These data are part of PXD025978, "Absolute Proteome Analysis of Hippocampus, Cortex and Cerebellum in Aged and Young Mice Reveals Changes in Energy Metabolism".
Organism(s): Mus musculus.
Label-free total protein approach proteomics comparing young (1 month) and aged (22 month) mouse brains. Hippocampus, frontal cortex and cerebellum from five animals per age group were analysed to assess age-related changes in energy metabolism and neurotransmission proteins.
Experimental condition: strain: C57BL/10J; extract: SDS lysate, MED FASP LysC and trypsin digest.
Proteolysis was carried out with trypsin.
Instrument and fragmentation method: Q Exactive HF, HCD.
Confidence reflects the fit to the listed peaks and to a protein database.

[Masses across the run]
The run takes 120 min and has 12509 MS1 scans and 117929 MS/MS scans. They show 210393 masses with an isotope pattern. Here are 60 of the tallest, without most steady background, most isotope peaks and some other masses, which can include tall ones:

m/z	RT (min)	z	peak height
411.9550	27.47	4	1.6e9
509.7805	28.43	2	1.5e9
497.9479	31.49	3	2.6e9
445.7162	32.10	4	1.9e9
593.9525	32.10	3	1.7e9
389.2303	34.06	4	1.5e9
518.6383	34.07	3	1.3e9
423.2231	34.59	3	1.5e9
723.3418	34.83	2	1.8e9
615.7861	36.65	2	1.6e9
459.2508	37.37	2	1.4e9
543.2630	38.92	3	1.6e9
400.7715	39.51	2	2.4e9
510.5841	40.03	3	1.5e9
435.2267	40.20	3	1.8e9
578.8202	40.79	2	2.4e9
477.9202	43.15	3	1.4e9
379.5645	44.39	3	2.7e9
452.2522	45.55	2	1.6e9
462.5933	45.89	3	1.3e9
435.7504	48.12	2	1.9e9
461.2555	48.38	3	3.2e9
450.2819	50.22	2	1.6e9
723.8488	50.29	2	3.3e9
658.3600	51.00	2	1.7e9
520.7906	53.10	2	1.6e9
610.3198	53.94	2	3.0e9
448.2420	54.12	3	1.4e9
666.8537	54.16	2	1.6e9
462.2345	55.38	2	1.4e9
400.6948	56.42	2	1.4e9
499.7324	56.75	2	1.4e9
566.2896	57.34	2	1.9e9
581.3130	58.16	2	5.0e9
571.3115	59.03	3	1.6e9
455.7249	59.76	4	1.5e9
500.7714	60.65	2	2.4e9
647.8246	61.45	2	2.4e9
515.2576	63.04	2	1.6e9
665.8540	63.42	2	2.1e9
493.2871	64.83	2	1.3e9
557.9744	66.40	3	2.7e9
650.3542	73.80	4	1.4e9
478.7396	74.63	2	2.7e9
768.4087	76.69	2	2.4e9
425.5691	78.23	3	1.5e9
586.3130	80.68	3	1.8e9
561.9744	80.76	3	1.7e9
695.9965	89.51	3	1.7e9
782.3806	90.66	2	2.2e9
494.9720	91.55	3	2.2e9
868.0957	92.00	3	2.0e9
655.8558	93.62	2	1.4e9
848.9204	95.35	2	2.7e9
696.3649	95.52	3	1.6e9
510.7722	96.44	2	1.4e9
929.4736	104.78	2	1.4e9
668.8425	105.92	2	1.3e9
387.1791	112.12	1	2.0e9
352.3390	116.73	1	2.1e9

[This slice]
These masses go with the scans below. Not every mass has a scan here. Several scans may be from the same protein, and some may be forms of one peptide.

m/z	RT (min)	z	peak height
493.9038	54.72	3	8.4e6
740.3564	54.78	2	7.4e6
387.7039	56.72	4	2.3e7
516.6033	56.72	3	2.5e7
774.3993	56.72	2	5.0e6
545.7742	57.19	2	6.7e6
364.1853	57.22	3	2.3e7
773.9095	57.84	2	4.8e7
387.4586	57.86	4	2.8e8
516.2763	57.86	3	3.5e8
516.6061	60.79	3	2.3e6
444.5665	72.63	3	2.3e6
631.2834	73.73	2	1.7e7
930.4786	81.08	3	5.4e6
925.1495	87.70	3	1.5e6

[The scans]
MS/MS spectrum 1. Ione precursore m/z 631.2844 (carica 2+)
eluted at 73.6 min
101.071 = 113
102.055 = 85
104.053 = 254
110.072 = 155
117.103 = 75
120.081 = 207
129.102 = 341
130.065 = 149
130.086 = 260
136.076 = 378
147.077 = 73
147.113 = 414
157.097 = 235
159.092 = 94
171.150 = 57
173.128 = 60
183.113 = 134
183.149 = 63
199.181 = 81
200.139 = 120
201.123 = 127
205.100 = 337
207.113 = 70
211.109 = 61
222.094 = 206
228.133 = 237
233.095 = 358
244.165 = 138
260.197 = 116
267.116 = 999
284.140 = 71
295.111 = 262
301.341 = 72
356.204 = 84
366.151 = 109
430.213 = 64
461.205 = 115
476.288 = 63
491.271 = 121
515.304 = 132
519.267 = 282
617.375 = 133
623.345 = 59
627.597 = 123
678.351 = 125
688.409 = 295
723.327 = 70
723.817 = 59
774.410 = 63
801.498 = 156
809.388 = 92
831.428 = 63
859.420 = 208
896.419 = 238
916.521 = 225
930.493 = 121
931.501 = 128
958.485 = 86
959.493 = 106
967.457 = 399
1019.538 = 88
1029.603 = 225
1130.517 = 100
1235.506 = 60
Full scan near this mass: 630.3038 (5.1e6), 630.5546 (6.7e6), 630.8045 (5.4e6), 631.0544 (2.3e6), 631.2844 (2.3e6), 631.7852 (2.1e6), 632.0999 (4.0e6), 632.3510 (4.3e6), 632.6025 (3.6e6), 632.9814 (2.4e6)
Peak identities: immonium M = 104.053; y1-18 = 129.102; y1-17 = 130.086; immonium Y = 136.076; y1 = 147.113; y2 = 260.197; a2 = 267.116; b2 = 295.111; b3 = 366.151; y4 = 476.288; y6 = 678.351; y7 = 809.388; y8 = 896.419; y9 = 967.457; y10 = 1130.517
First choice: MYASMSDCLIK - 0.99
Source protein: Mitochondrial glutamate carrier 1 (Slc25a22, Q9D6M3)
Apparently also in the isolation window: ARQYPWGVVQVENENHCDFVK [z=4] - b3 = 356.204; b4 = 519.267; b7 = 859.420; b8 = 958.485

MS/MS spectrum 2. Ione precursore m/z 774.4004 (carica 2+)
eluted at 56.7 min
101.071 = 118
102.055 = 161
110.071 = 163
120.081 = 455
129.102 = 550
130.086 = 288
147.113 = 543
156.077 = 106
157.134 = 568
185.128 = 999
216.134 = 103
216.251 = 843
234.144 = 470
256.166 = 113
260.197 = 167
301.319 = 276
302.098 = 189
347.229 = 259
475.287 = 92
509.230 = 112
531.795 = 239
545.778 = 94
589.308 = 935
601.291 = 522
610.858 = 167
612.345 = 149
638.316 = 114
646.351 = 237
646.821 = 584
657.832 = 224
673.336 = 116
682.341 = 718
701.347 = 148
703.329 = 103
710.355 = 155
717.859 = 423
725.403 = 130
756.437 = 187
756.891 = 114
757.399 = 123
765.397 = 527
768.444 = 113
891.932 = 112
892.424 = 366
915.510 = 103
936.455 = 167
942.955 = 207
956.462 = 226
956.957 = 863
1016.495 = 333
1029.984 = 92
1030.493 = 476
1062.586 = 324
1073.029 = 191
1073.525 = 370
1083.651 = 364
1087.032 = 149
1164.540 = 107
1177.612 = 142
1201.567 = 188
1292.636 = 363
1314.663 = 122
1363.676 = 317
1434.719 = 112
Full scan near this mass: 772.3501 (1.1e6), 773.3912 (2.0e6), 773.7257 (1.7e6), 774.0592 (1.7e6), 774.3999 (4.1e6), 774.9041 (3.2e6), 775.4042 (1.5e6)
Peak identities: immonium Q = 101.071; immonium H = 110.071; immonium F = 120.081; y1-18 = 129.102; y1-17 = 130.086; y1 = 147.113; a2 = 157.134; b2 = 185.128; y2-18 = 216.134; y2 = 234.144; b3 = 256.166; AN[Deamidated]D internal = 302.098; y3 = 347.229; y4 = 475.287; y8^2 = 531.795; y9^2 = 589.308; b10^2 = 601.291; y5 = 612.345; y10^2 = 646.821; b11^2 = 657.832; y11-18^2 = 673.336; y11^2 = 682.341; b12^2 = 701.347; y12^2 = 717.859; precursor-18^2 = 765.397; y6 = 768.444; y7 = 915.510; b8 = 936.455; y8 = 1062.586; y9 = 1177.612; b10 = 1201.567; y10 = 1292.636; b11 = 1314.663; y11 = 1363.676; y12 = 1434.719
First choice: LAAN[Deamidated]DFFRHQLSK - 0.99
Source protein: Mitochondrial glutamate carrier 1 (Slc25a22, Q9D6M3)

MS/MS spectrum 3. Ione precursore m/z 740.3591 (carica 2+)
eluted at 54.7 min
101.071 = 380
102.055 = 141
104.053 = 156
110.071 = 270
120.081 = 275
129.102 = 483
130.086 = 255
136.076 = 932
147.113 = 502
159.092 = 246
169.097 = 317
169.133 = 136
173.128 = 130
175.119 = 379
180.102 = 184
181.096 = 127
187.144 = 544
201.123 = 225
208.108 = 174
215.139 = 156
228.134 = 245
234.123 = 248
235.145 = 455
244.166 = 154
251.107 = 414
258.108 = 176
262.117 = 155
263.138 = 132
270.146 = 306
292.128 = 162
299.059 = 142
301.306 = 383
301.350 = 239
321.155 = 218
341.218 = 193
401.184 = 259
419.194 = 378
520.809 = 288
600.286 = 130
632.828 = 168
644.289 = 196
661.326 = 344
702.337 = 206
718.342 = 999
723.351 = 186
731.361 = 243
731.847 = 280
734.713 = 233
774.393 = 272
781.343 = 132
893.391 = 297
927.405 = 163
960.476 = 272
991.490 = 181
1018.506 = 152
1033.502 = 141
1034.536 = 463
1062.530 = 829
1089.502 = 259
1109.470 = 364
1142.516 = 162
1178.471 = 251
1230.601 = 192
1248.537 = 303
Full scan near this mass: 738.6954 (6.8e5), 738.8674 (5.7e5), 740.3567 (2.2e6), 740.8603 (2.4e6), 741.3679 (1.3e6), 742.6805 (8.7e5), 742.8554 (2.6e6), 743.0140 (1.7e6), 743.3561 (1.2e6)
Peak identities: immonium E = 102.055; immonium M = 104.053; immonium F = 120.081; immonium Y = 136.076; y1 = 175.119; a2 = 187.144; b2 = 215.139; y2-17 = 321.155; b11-18^2 = 644.289; precursor-18^2 = 731.361; precursor-17^2 = 731.847; y7 = 893.391; y9 = 1109.470; b10 = 1142.516; y10-17 = 1248.537
First choice: TIRSEGYFGMYR - 0.85 / VYQEWIQQEEK - 0.10
More than one peptide fits the precursor and some of the fragments.
Source protein: Mitochondrial glutamate carrier 1 (Slc25a22, Q9D6M3)

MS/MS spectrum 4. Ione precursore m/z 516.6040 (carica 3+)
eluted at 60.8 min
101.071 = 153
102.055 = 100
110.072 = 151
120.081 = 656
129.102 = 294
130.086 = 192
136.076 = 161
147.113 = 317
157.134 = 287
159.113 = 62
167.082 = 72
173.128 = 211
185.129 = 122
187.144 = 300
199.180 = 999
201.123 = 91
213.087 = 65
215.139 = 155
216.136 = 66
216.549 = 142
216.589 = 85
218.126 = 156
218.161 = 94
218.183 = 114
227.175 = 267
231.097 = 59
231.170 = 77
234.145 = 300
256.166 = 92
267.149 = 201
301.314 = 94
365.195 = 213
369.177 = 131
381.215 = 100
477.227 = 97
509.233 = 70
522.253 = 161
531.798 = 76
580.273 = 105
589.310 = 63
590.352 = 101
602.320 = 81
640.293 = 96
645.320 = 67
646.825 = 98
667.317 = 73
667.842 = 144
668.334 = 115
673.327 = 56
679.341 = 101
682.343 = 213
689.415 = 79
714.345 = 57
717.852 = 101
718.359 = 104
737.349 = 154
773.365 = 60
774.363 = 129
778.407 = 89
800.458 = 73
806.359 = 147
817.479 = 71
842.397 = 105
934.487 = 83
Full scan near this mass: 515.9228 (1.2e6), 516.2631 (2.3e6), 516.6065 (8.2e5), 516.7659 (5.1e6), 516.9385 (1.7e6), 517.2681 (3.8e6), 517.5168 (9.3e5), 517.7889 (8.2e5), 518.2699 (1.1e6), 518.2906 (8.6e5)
Same neutral mass as scan 2, in a different charge state, but 4 min later. Shared peaks include scan 2's b2, b3, y1, y2, y8^2, y9^2, y10^2 and y11^2.
Peak identities: immonium Q = 101.071; immonium H = 110.072; immonium F = 120.081; y1-18 = 129.102; y1-17 = 130.086; y1 = 147.113; a2 = 157.134; b2 = 185.129; y2-18 = 216.136; y2 = 234.145; b3 = 256.166; y8^2 = 531.798; y9^2 = 589.310; y10^2 = 646.825; y11^2 = 682.343
First choice: LAAN[Deamidated]DFFRHQLSK - 0.99
Source protein: Mitochondrial glutamate carrier 1 (Slc25a22, Q9D6M3)

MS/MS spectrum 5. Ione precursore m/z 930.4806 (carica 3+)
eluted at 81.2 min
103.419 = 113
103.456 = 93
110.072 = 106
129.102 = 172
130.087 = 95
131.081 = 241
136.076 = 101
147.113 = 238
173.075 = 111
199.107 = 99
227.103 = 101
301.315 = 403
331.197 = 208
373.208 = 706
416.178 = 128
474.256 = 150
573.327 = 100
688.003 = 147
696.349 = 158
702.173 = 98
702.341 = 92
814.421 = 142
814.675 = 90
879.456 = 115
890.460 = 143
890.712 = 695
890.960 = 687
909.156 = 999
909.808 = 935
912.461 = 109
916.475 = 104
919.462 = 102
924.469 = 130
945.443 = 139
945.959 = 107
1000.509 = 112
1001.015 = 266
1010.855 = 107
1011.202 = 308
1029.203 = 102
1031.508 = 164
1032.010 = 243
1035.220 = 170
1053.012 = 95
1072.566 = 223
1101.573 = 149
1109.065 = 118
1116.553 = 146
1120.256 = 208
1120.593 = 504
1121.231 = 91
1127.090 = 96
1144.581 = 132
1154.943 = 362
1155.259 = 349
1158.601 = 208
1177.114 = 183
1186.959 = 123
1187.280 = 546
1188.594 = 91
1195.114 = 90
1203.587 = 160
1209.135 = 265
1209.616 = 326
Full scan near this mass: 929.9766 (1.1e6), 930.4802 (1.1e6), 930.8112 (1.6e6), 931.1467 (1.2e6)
Peak identities: y1-18 = 129.102; y1-17 = 130.087; immonium Y = 136.076; y1 = 147.113; y3 = 373.208; y4 = 474.256; y5 = 573.327; precursor-64^3 = 909.156; precursor-18^3 = 924.469; b17^2 = 945.443; b20^2 = 1109.065; b21^2 = 1158.601; b22^2 = 1209.135
First choice: TIRSEGYFGM[Oxidation]YRGAAVNLTLVTPEK - 0.60
Source protein: Mitochondrial glutamate carrier 1 (Slc25a22, Q9D6M3), if the peptide is right

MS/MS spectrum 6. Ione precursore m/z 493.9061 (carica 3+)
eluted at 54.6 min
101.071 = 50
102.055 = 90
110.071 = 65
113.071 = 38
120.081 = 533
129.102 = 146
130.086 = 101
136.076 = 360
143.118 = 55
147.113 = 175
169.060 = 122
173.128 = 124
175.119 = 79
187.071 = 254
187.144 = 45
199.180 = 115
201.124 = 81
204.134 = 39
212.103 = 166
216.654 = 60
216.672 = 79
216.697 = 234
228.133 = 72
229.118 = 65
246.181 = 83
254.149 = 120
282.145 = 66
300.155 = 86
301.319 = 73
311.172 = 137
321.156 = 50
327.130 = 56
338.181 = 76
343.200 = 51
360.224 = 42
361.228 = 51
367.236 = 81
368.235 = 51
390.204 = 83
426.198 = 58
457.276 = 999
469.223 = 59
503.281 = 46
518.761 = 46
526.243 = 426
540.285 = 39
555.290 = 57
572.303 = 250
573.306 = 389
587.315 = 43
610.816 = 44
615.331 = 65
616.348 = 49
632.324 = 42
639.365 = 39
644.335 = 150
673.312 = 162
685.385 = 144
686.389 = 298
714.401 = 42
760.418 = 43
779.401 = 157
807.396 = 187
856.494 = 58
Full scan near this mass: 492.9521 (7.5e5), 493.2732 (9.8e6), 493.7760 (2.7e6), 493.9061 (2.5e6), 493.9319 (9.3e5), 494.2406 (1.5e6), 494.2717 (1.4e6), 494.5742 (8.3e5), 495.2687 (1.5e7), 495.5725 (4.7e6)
Peak identities: immonium E = 102.055; immonium F = 120.081; immonium Y = 136.076; y1 = 175.119; a2 = 187.144; y2-17 = 321.156; y2 = 338.181; y3 = 469.223; y4 = 526.243; b5 = 587.315; b6 = 644.335; y5 = 673.312; a7 = 779.401; b7 = 807.396
First choice: TIRSEGYFGMYR - 0.99
Source protein: Mitochondrial glutamate carrier 1 (Slc25a22, Q9D6M3)
Apparently also in the isolation window: EGLLDPNVK [z=2] - y1 = 147.113; b2 = 187.071; y2 = 246.181; b3 = 300.155; y3 = 360.224; y4 = 457.276; y5 = 572.303; y6 = 685.385

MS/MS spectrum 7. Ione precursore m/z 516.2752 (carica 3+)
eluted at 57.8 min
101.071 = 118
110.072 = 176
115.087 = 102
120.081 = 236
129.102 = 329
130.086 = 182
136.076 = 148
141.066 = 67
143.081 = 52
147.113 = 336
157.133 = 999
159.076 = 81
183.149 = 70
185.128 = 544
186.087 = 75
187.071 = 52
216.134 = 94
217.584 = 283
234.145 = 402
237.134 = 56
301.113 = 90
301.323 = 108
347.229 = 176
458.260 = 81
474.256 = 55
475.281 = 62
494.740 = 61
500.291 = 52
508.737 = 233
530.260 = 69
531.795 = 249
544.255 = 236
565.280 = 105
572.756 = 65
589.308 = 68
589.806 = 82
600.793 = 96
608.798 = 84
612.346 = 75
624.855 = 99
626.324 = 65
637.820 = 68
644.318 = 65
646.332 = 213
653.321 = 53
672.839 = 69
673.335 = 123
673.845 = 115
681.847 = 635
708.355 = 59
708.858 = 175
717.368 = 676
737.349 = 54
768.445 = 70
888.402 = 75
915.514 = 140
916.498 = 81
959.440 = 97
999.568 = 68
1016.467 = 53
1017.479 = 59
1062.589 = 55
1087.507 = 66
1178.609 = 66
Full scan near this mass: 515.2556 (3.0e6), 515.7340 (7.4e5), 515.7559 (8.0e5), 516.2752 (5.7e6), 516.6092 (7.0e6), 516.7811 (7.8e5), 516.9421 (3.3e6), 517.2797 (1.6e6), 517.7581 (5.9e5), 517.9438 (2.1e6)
Relative to scan 2, this peptide measures about 0.98 Da lighter. The peaks in common include that scan's y2, y3, y5, y6, y7, y8, y8^2 and y9^2. Shifted by that mass, divided by the ion's charge: scan 2's b10^2 to 600.793, y10^2 to 646.332, y11^2 to 681.847, y12^2 to 717.368.
Peak identities: immonium Q = 101.071; immonium H = 110.072; AA-28 internal = 115.087; immonium F = 120.081; y1-18 = 129.102; y1-17 = 130.086; AA internal = 143.081; y1 = 147.113; a2 = 157.133; b2 = 185.128; AN internal = 186.087; y2-18 = 216.134; y2 = 234.145; AND internal = 301.113; y3 = 347.229; y7^2 = 458.260; y8^2 = 531.795; y9^2 = 589.308; y9^2+i = 589.806; b10^2 = 600.793; y5 = 612.346; y10-17^2 = 637.820; y10^2 = 646.332; y11-18^2 = 672.839; y11-17^2 = 673.335; y11^2 = 681.847; y12-18^2 = 708.355; y12-17^2 = 708.858; y12^2 = 717.368; y6 = 768.445; y7 = 915.514; y8 = 1062.589
First choice: LAANDFFRHQLSK - 0.99
Source protein: Mitochondrial glutamate carrier 1 (Slc25a22, Q9D6M3)

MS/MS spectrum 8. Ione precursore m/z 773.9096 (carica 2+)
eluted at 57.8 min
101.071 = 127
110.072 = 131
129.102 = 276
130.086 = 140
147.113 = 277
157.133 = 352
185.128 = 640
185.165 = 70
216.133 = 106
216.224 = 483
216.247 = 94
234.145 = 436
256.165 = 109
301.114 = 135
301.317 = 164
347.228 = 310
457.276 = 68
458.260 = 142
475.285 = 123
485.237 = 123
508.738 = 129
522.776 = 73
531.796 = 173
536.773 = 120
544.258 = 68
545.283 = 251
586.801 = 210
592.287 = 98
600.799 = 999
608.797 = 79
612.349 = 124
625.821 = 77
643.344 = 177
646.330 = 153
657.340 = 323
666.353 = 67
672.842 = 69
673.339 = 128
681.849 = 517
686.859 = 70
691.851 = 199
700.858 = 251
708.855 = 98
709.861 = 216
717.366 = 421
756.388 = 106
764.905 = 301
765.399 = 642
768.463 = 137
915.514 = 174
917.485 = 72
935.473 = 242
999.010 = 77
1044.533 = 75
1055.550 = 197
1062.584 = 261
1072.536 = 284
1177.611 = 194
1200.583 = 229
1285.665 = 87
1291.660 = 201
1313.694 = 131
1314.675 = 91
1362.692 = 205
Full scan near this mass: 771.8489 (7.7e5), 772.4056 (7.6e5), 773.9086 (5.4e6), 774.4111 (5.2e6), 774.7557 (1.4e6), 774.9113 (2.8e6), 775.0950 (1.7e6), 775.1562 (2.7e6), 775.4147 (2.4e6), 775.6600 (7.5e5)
The same neutral mass as scan 7, at another charge and at about the same time. The peaks in common include that scan's y5, y7, y7^2, y8, y8^2, y10^2, y11^2 and y12^2.
Peak identities: immonium Q = 101.071; immonium H = 110.072; y1-18 = 129.102; y1-17 = 130.086; y1 = 147.113; a2 = 157.133; b2 = 185.128; y2-18 = 216.133; y2 = 234.145; b3 = 256.165; AND internal = 301.114; y3 = 347.228; y4-18 = 457.276; y7^2 = 458.260; y4 = 475.285; b5 = 485.237; y8^2 = 531.796; b9^2 = 536.773; b10-17^2 = 592.287; b10^2 = 600.799; y5 = 612.349; y10^2 = 646.330; b11^2 = 657.340; y11-18^2 = 672.842; y11-17^2 = 673.339; y11^2 = 681.849; b12-18^2 = 691.851; b12^2 = 700.858; y12-17^2 = 708.855; y12^2 = 717.366; precursor-18^2 = 764.905; precursor-17^2 = 765.399; y7 = 915.514; b8 = 935.473; a9 = 1044.533; y8 = 1062.584; b9 = 1072.536; y9 = 1177.611; b10 = 1200.583; y10 = 1291.660; y11 = 1362.692
First choice: LAANDFFRHQLSK - 0.95
Source protein: Mitochondrial glutamate carrier 1 (Slc25a22, Q9D6M3)

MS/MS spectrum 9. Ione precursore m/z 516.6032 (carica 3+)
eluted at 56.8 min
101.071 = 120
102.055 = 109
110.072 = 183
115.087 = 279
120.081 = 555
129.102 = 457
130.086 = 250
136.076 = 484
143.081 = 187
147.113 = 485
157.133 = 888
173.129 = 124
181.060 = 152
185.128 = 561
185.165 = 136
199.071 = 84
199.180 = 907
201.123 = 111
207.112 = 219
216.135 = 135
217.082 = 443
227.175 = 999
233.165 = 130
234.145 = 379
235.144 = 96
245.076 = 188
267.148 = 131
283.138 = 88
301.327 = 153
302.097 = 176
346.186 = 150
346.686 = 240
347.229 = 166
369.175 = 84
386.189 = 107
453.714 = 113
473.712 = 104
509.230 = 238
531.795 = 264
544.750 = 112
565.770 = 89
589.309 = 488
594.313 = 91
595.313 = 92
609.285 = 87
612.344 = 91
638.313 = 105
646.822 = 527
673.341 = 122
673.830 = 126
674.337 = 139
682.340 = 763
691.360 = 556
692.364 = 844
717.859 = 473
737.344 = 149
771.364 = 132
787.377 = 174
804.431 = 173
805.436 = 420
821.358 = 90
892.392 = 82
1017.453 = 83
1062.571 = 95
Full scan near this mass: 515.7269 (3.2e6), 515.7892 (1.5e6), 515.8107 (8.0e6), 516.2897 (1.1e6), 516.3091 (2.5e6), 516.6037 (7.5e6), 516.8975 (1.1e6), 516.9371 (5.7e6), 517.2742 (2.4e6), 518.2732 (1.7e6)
Same neutral mass as scan 2, in a different charge state and at about the same time. Recurring here: scan 2's y2, y3, y5, y8^2, y9^2, y10^2, y11^2 and y12^2.
Peak identities: immonium Q = 101.071; immonium H = 110.072; AA-28 internal = 115.087; immonium F = 120.081; y1-18 = 129.102; y1-17 = 130.086; AA internal = 143.081; y1 = 147.113; a2 = 157.133; LS-28 internal = 173.129; b2 = 185.128; LS internal = 201.123; y2-18 = 216.135; y2 = 234.145; AN[Deamidated]D internal = 302.097; y3 = 347.229; y8^2 = 531.795; y9^2 = 589.309; y5-17 = 595.313; y5 = 612.344; y10-17^2 = 638.313; y10^2 = 646.822; y11-18^2 = 673.341; y11-17^2 = 673.830; y11-17^2+i = 674.337; y11^2 = 682.340; y12^2 = 717.859
First choice: LAAN[Deamidated]DFFRHQLSK - 0.99
Source protein: Mitochondrial glutamate carrier 1 (Slc25a22, Q9D6M3)

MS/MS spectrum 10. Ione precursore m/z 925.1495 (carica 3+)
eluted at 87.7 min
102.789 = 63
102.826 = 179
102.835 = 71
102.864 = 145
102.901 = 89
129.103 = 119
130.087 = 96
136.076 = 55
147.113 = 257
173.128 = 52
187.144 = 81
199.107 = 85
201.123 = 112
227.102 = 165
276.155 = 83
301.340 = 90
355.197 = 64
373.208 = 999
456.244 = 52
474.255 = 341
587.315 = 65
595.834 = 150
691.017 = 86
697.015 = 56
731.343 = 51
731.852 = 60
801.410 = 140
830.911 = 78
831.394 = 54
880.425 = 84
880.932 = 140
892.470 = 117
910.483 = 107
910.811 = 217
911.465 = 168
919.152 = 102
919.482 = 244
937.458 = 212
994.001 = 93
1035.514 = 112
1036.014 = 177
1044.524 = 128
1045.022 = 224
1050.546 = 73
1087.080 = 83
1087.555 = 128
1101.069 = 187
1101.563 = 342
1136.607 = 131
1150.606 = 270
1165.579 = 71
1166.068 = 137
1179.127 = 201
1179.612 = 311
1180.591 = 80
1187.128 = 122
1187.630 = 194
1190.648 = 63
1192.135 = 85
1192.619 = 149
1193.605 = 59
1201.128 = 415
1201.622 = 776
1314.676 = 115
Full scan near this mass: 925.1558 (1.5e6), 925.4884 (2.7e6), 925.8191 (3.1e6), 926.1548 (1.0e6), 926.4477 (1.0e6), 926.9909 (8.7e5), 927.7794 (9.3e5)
Peak identities: y1-18 = 129.103; y1-17 = 130.087; immonium Y = 136.076; y1 = 147.113; VT-28 internal = 173.128; a2 = 187.144; TP internal = 199.107; VT internal = 201.123; PE internal = 227.102; y2 = 276.155; y3-18 = 355.197; y3 = 373.208; y4-18 = 456.244; y4 = 474.255; b5 = 587.315; b12^2 = 731.343; b15^2 = 830.911; b16^2 = 880.425; b16^2+i = 880.932; y17^2 = 910.483; precursor-18^3 = 919.152; precursor-17^3 = 919.482; b17^2 = 937.458; b18^2 = 994.001; b19-18^2 = 1035.514; b19-17^2 = 1036.014; b19^2 = 1044.524; b19^2+i = 1045.022; b20^2 = 1101.069; b20^2+i = 1101.563; b21^2 = 1150.606; b22-18^2 = 1192.135; b22-17^2 = 1192.619; y22-17^2 = 1193.605; b22^2 = 1201.128; b22^2+i = 1201.622
First choice: TIRSEGYFGMYRGAAVNLTLVTPEK - 0.99
Source protein: Mitochondrial glutamate carrier 1 (Slc25a22, Q9D6M3)

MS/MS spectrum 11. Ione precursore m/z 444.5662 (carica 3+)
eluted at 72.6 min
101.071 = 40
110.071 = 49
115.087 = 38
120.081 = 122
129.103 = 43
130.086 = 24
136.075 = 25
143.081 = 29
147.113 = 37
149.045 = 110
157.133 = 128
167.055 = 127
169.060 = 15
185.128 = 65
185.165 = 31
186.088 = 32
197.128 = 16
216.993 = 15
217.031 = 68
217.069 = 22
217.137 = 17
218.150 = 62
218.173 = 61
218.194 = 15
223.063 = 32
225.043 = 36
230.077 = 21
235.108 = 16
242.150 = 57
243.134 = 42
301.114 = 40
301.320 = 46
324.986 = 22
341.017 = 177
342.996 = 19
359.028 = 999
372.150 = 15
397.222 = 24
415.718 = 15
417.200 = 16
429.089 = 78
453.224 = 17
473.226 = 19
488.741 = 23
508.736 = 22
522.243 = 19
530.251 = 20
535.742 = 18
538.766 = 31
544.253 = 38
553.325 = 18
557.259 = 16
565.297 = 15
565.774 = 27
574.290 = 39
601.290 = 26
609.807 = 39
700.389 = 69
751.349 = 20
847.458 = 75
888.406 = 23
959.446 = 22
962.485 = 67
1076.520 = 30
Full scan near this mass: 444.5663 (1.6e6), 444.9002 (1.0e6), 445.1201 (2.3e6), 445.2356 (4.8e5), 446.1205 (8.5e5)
Relative to scan 7, this peptide measures about 215.13 Da lighter. The peaks in common include that scan's b2. Shifted by that mass, divided by the ion's charge: that scan's y5 to 397.222 (y3 here), y6 to 553.325 (y4 here), y7 to 700.389 (y5 here), y8 to 847.458 (y6 here), y10^2 to 538.766 (y8^2 here).
Peak identities: immonium Q = 101.071; immonium H = 110.071; immonium F = 120.081; a2 = 157.133; b2 = 185.128; y2-18 = 242.150; y2-17 = 243.134; AND internal = 301.114; AAND internal = 372.150; y3 = 397.222; y6-17^2 = 415.718; y7-17^2 = 473.226; y8-17^2 = 530.251; y8^2 = 538.766; y4 = 553.325; y9-17^2 = 565.774; y9^2 = 574.290; y10-17^2 = 601.290; y10^2 = 609.807; y5 = 700.389; y6 = 847.458; y7 = 962.485; y8 = 1076.520
First choice: LAANDFFRHQL - 0.99
Source protein: Mitochondrial glutamate carrier 1 (Slc25a22, Q9D6M3)

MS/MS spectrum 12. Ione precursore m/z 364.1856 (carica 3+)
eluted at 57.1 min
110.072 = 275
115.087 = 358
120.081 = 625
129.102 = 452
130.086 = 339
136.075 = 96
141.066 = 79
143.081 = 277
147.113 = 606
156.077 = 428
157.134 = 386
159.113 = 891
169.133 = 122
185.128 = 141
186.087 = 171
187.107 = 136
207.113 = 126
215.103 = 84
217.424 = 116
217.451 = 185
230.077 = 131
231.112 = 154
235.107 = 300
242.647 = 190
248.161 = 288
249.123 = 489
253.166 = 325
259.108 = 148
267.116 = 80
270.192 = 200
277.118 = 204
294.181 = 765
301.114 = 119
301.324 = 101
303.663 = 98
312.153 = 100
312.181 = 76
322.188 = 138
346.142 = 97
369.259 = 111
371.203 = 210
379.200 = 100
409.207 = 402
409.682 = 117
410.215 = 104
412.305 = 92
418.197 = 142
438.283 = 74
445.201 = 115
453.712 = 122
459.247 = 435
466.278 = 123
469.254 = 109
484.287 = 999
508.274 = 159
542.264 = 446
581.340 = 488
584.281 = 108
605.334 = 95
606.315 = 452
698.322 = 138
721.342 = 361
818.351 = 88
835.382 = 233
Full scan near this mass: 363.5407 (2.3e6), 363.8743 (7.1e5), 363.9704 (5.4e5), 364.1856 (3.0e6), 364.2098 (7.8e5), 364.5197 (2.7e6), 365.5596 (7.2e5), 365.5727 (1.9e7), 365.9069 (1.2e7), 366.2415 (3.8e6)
Compared with scan 11, the neutral mass is about 241.14 Da lighter. The peaks in common include scan 11's b2. Moved by the same mass: scan 11's y3 to 156.077 (y1 here), y4 to 312.181 (y2 here), y5 to 459.247 (y3 here), y6 to 606.315 (y4 here), y7 to 721.342 (y5 here).
Peak identities: immonium H = 110.072; immonium F = 120.081; y1 = 156.077; a2 = 157.134; b2 = 185.128; AND internal = 301.114; y4^2 = 303.663; y2 = 312.181; y6-17^2 = 409.682; y6^2 = 418.197; y7-17^2 = 445.201; y7^2 = 453.712; y3 = 459.247; y4 = 606.315; y5 = 721.342; y6-17 = 818.351; y6 = 835.382
First choice: LAANDFFRH - 0.99
Source protein: Mitochondrial glutamate carrier 1 (Slc25a22, Q9D6M3)

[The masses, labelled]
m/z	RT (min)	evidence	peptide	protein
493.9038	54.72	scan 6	TIRSEGYFGMYR	Slc25a22
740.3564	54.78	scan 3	TIRSEGYFGMYR	Slc25a22
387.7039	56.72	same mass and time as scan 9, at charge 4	LAAN[Deamidated]DFFRHQLSK	Slc25a22
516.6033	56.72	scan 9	LAAN[Deamidated]DFFRHQLSK	Slc25a22
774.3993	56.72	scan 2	LAAN[Deamidated]DFFRHQLSK	Slc25a22
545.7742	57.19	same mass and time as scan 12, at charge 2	LAANDFFRH	Slc25a22
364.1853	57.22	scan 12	LAANDFFRH	Slc25a22
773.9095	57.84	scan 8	LAANDFFRHQLSK	Slc25a22
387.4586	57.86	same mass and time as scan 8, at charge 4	LAANDFFRHQLSK	Slc25a22
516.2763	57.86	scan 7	LAANDFFRHQLSK	Slc25a22
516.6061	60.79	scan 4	LAAN[Deamidated]DFFRHQLSK	Slc25a22
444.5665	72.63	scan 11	LAANDFFRHQL	Slc25a22
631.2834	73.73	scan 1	MYASMSDCLIK	Slc25a22
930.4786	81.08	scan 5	TIRSEGYFGM[Oxidation]YRGAAVNLTLVTPEK (uncertain)	Slc25a22, if the peptide is right
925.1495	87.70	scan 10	TIRSEGYFGMYRGAAVNLTLVTPEK	Slc25a22

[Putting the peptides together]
- Scans 1, 2, 3, 4, 6, 7, 8, 9, 10, 11 and 12: 6 peptides of Mitochondrial glutamate carrier 1 (Slc25a22, Q9D6M3). These scans cover residues 45-80 and 84-96 of its 323 residues. Scan 5 may belong here too.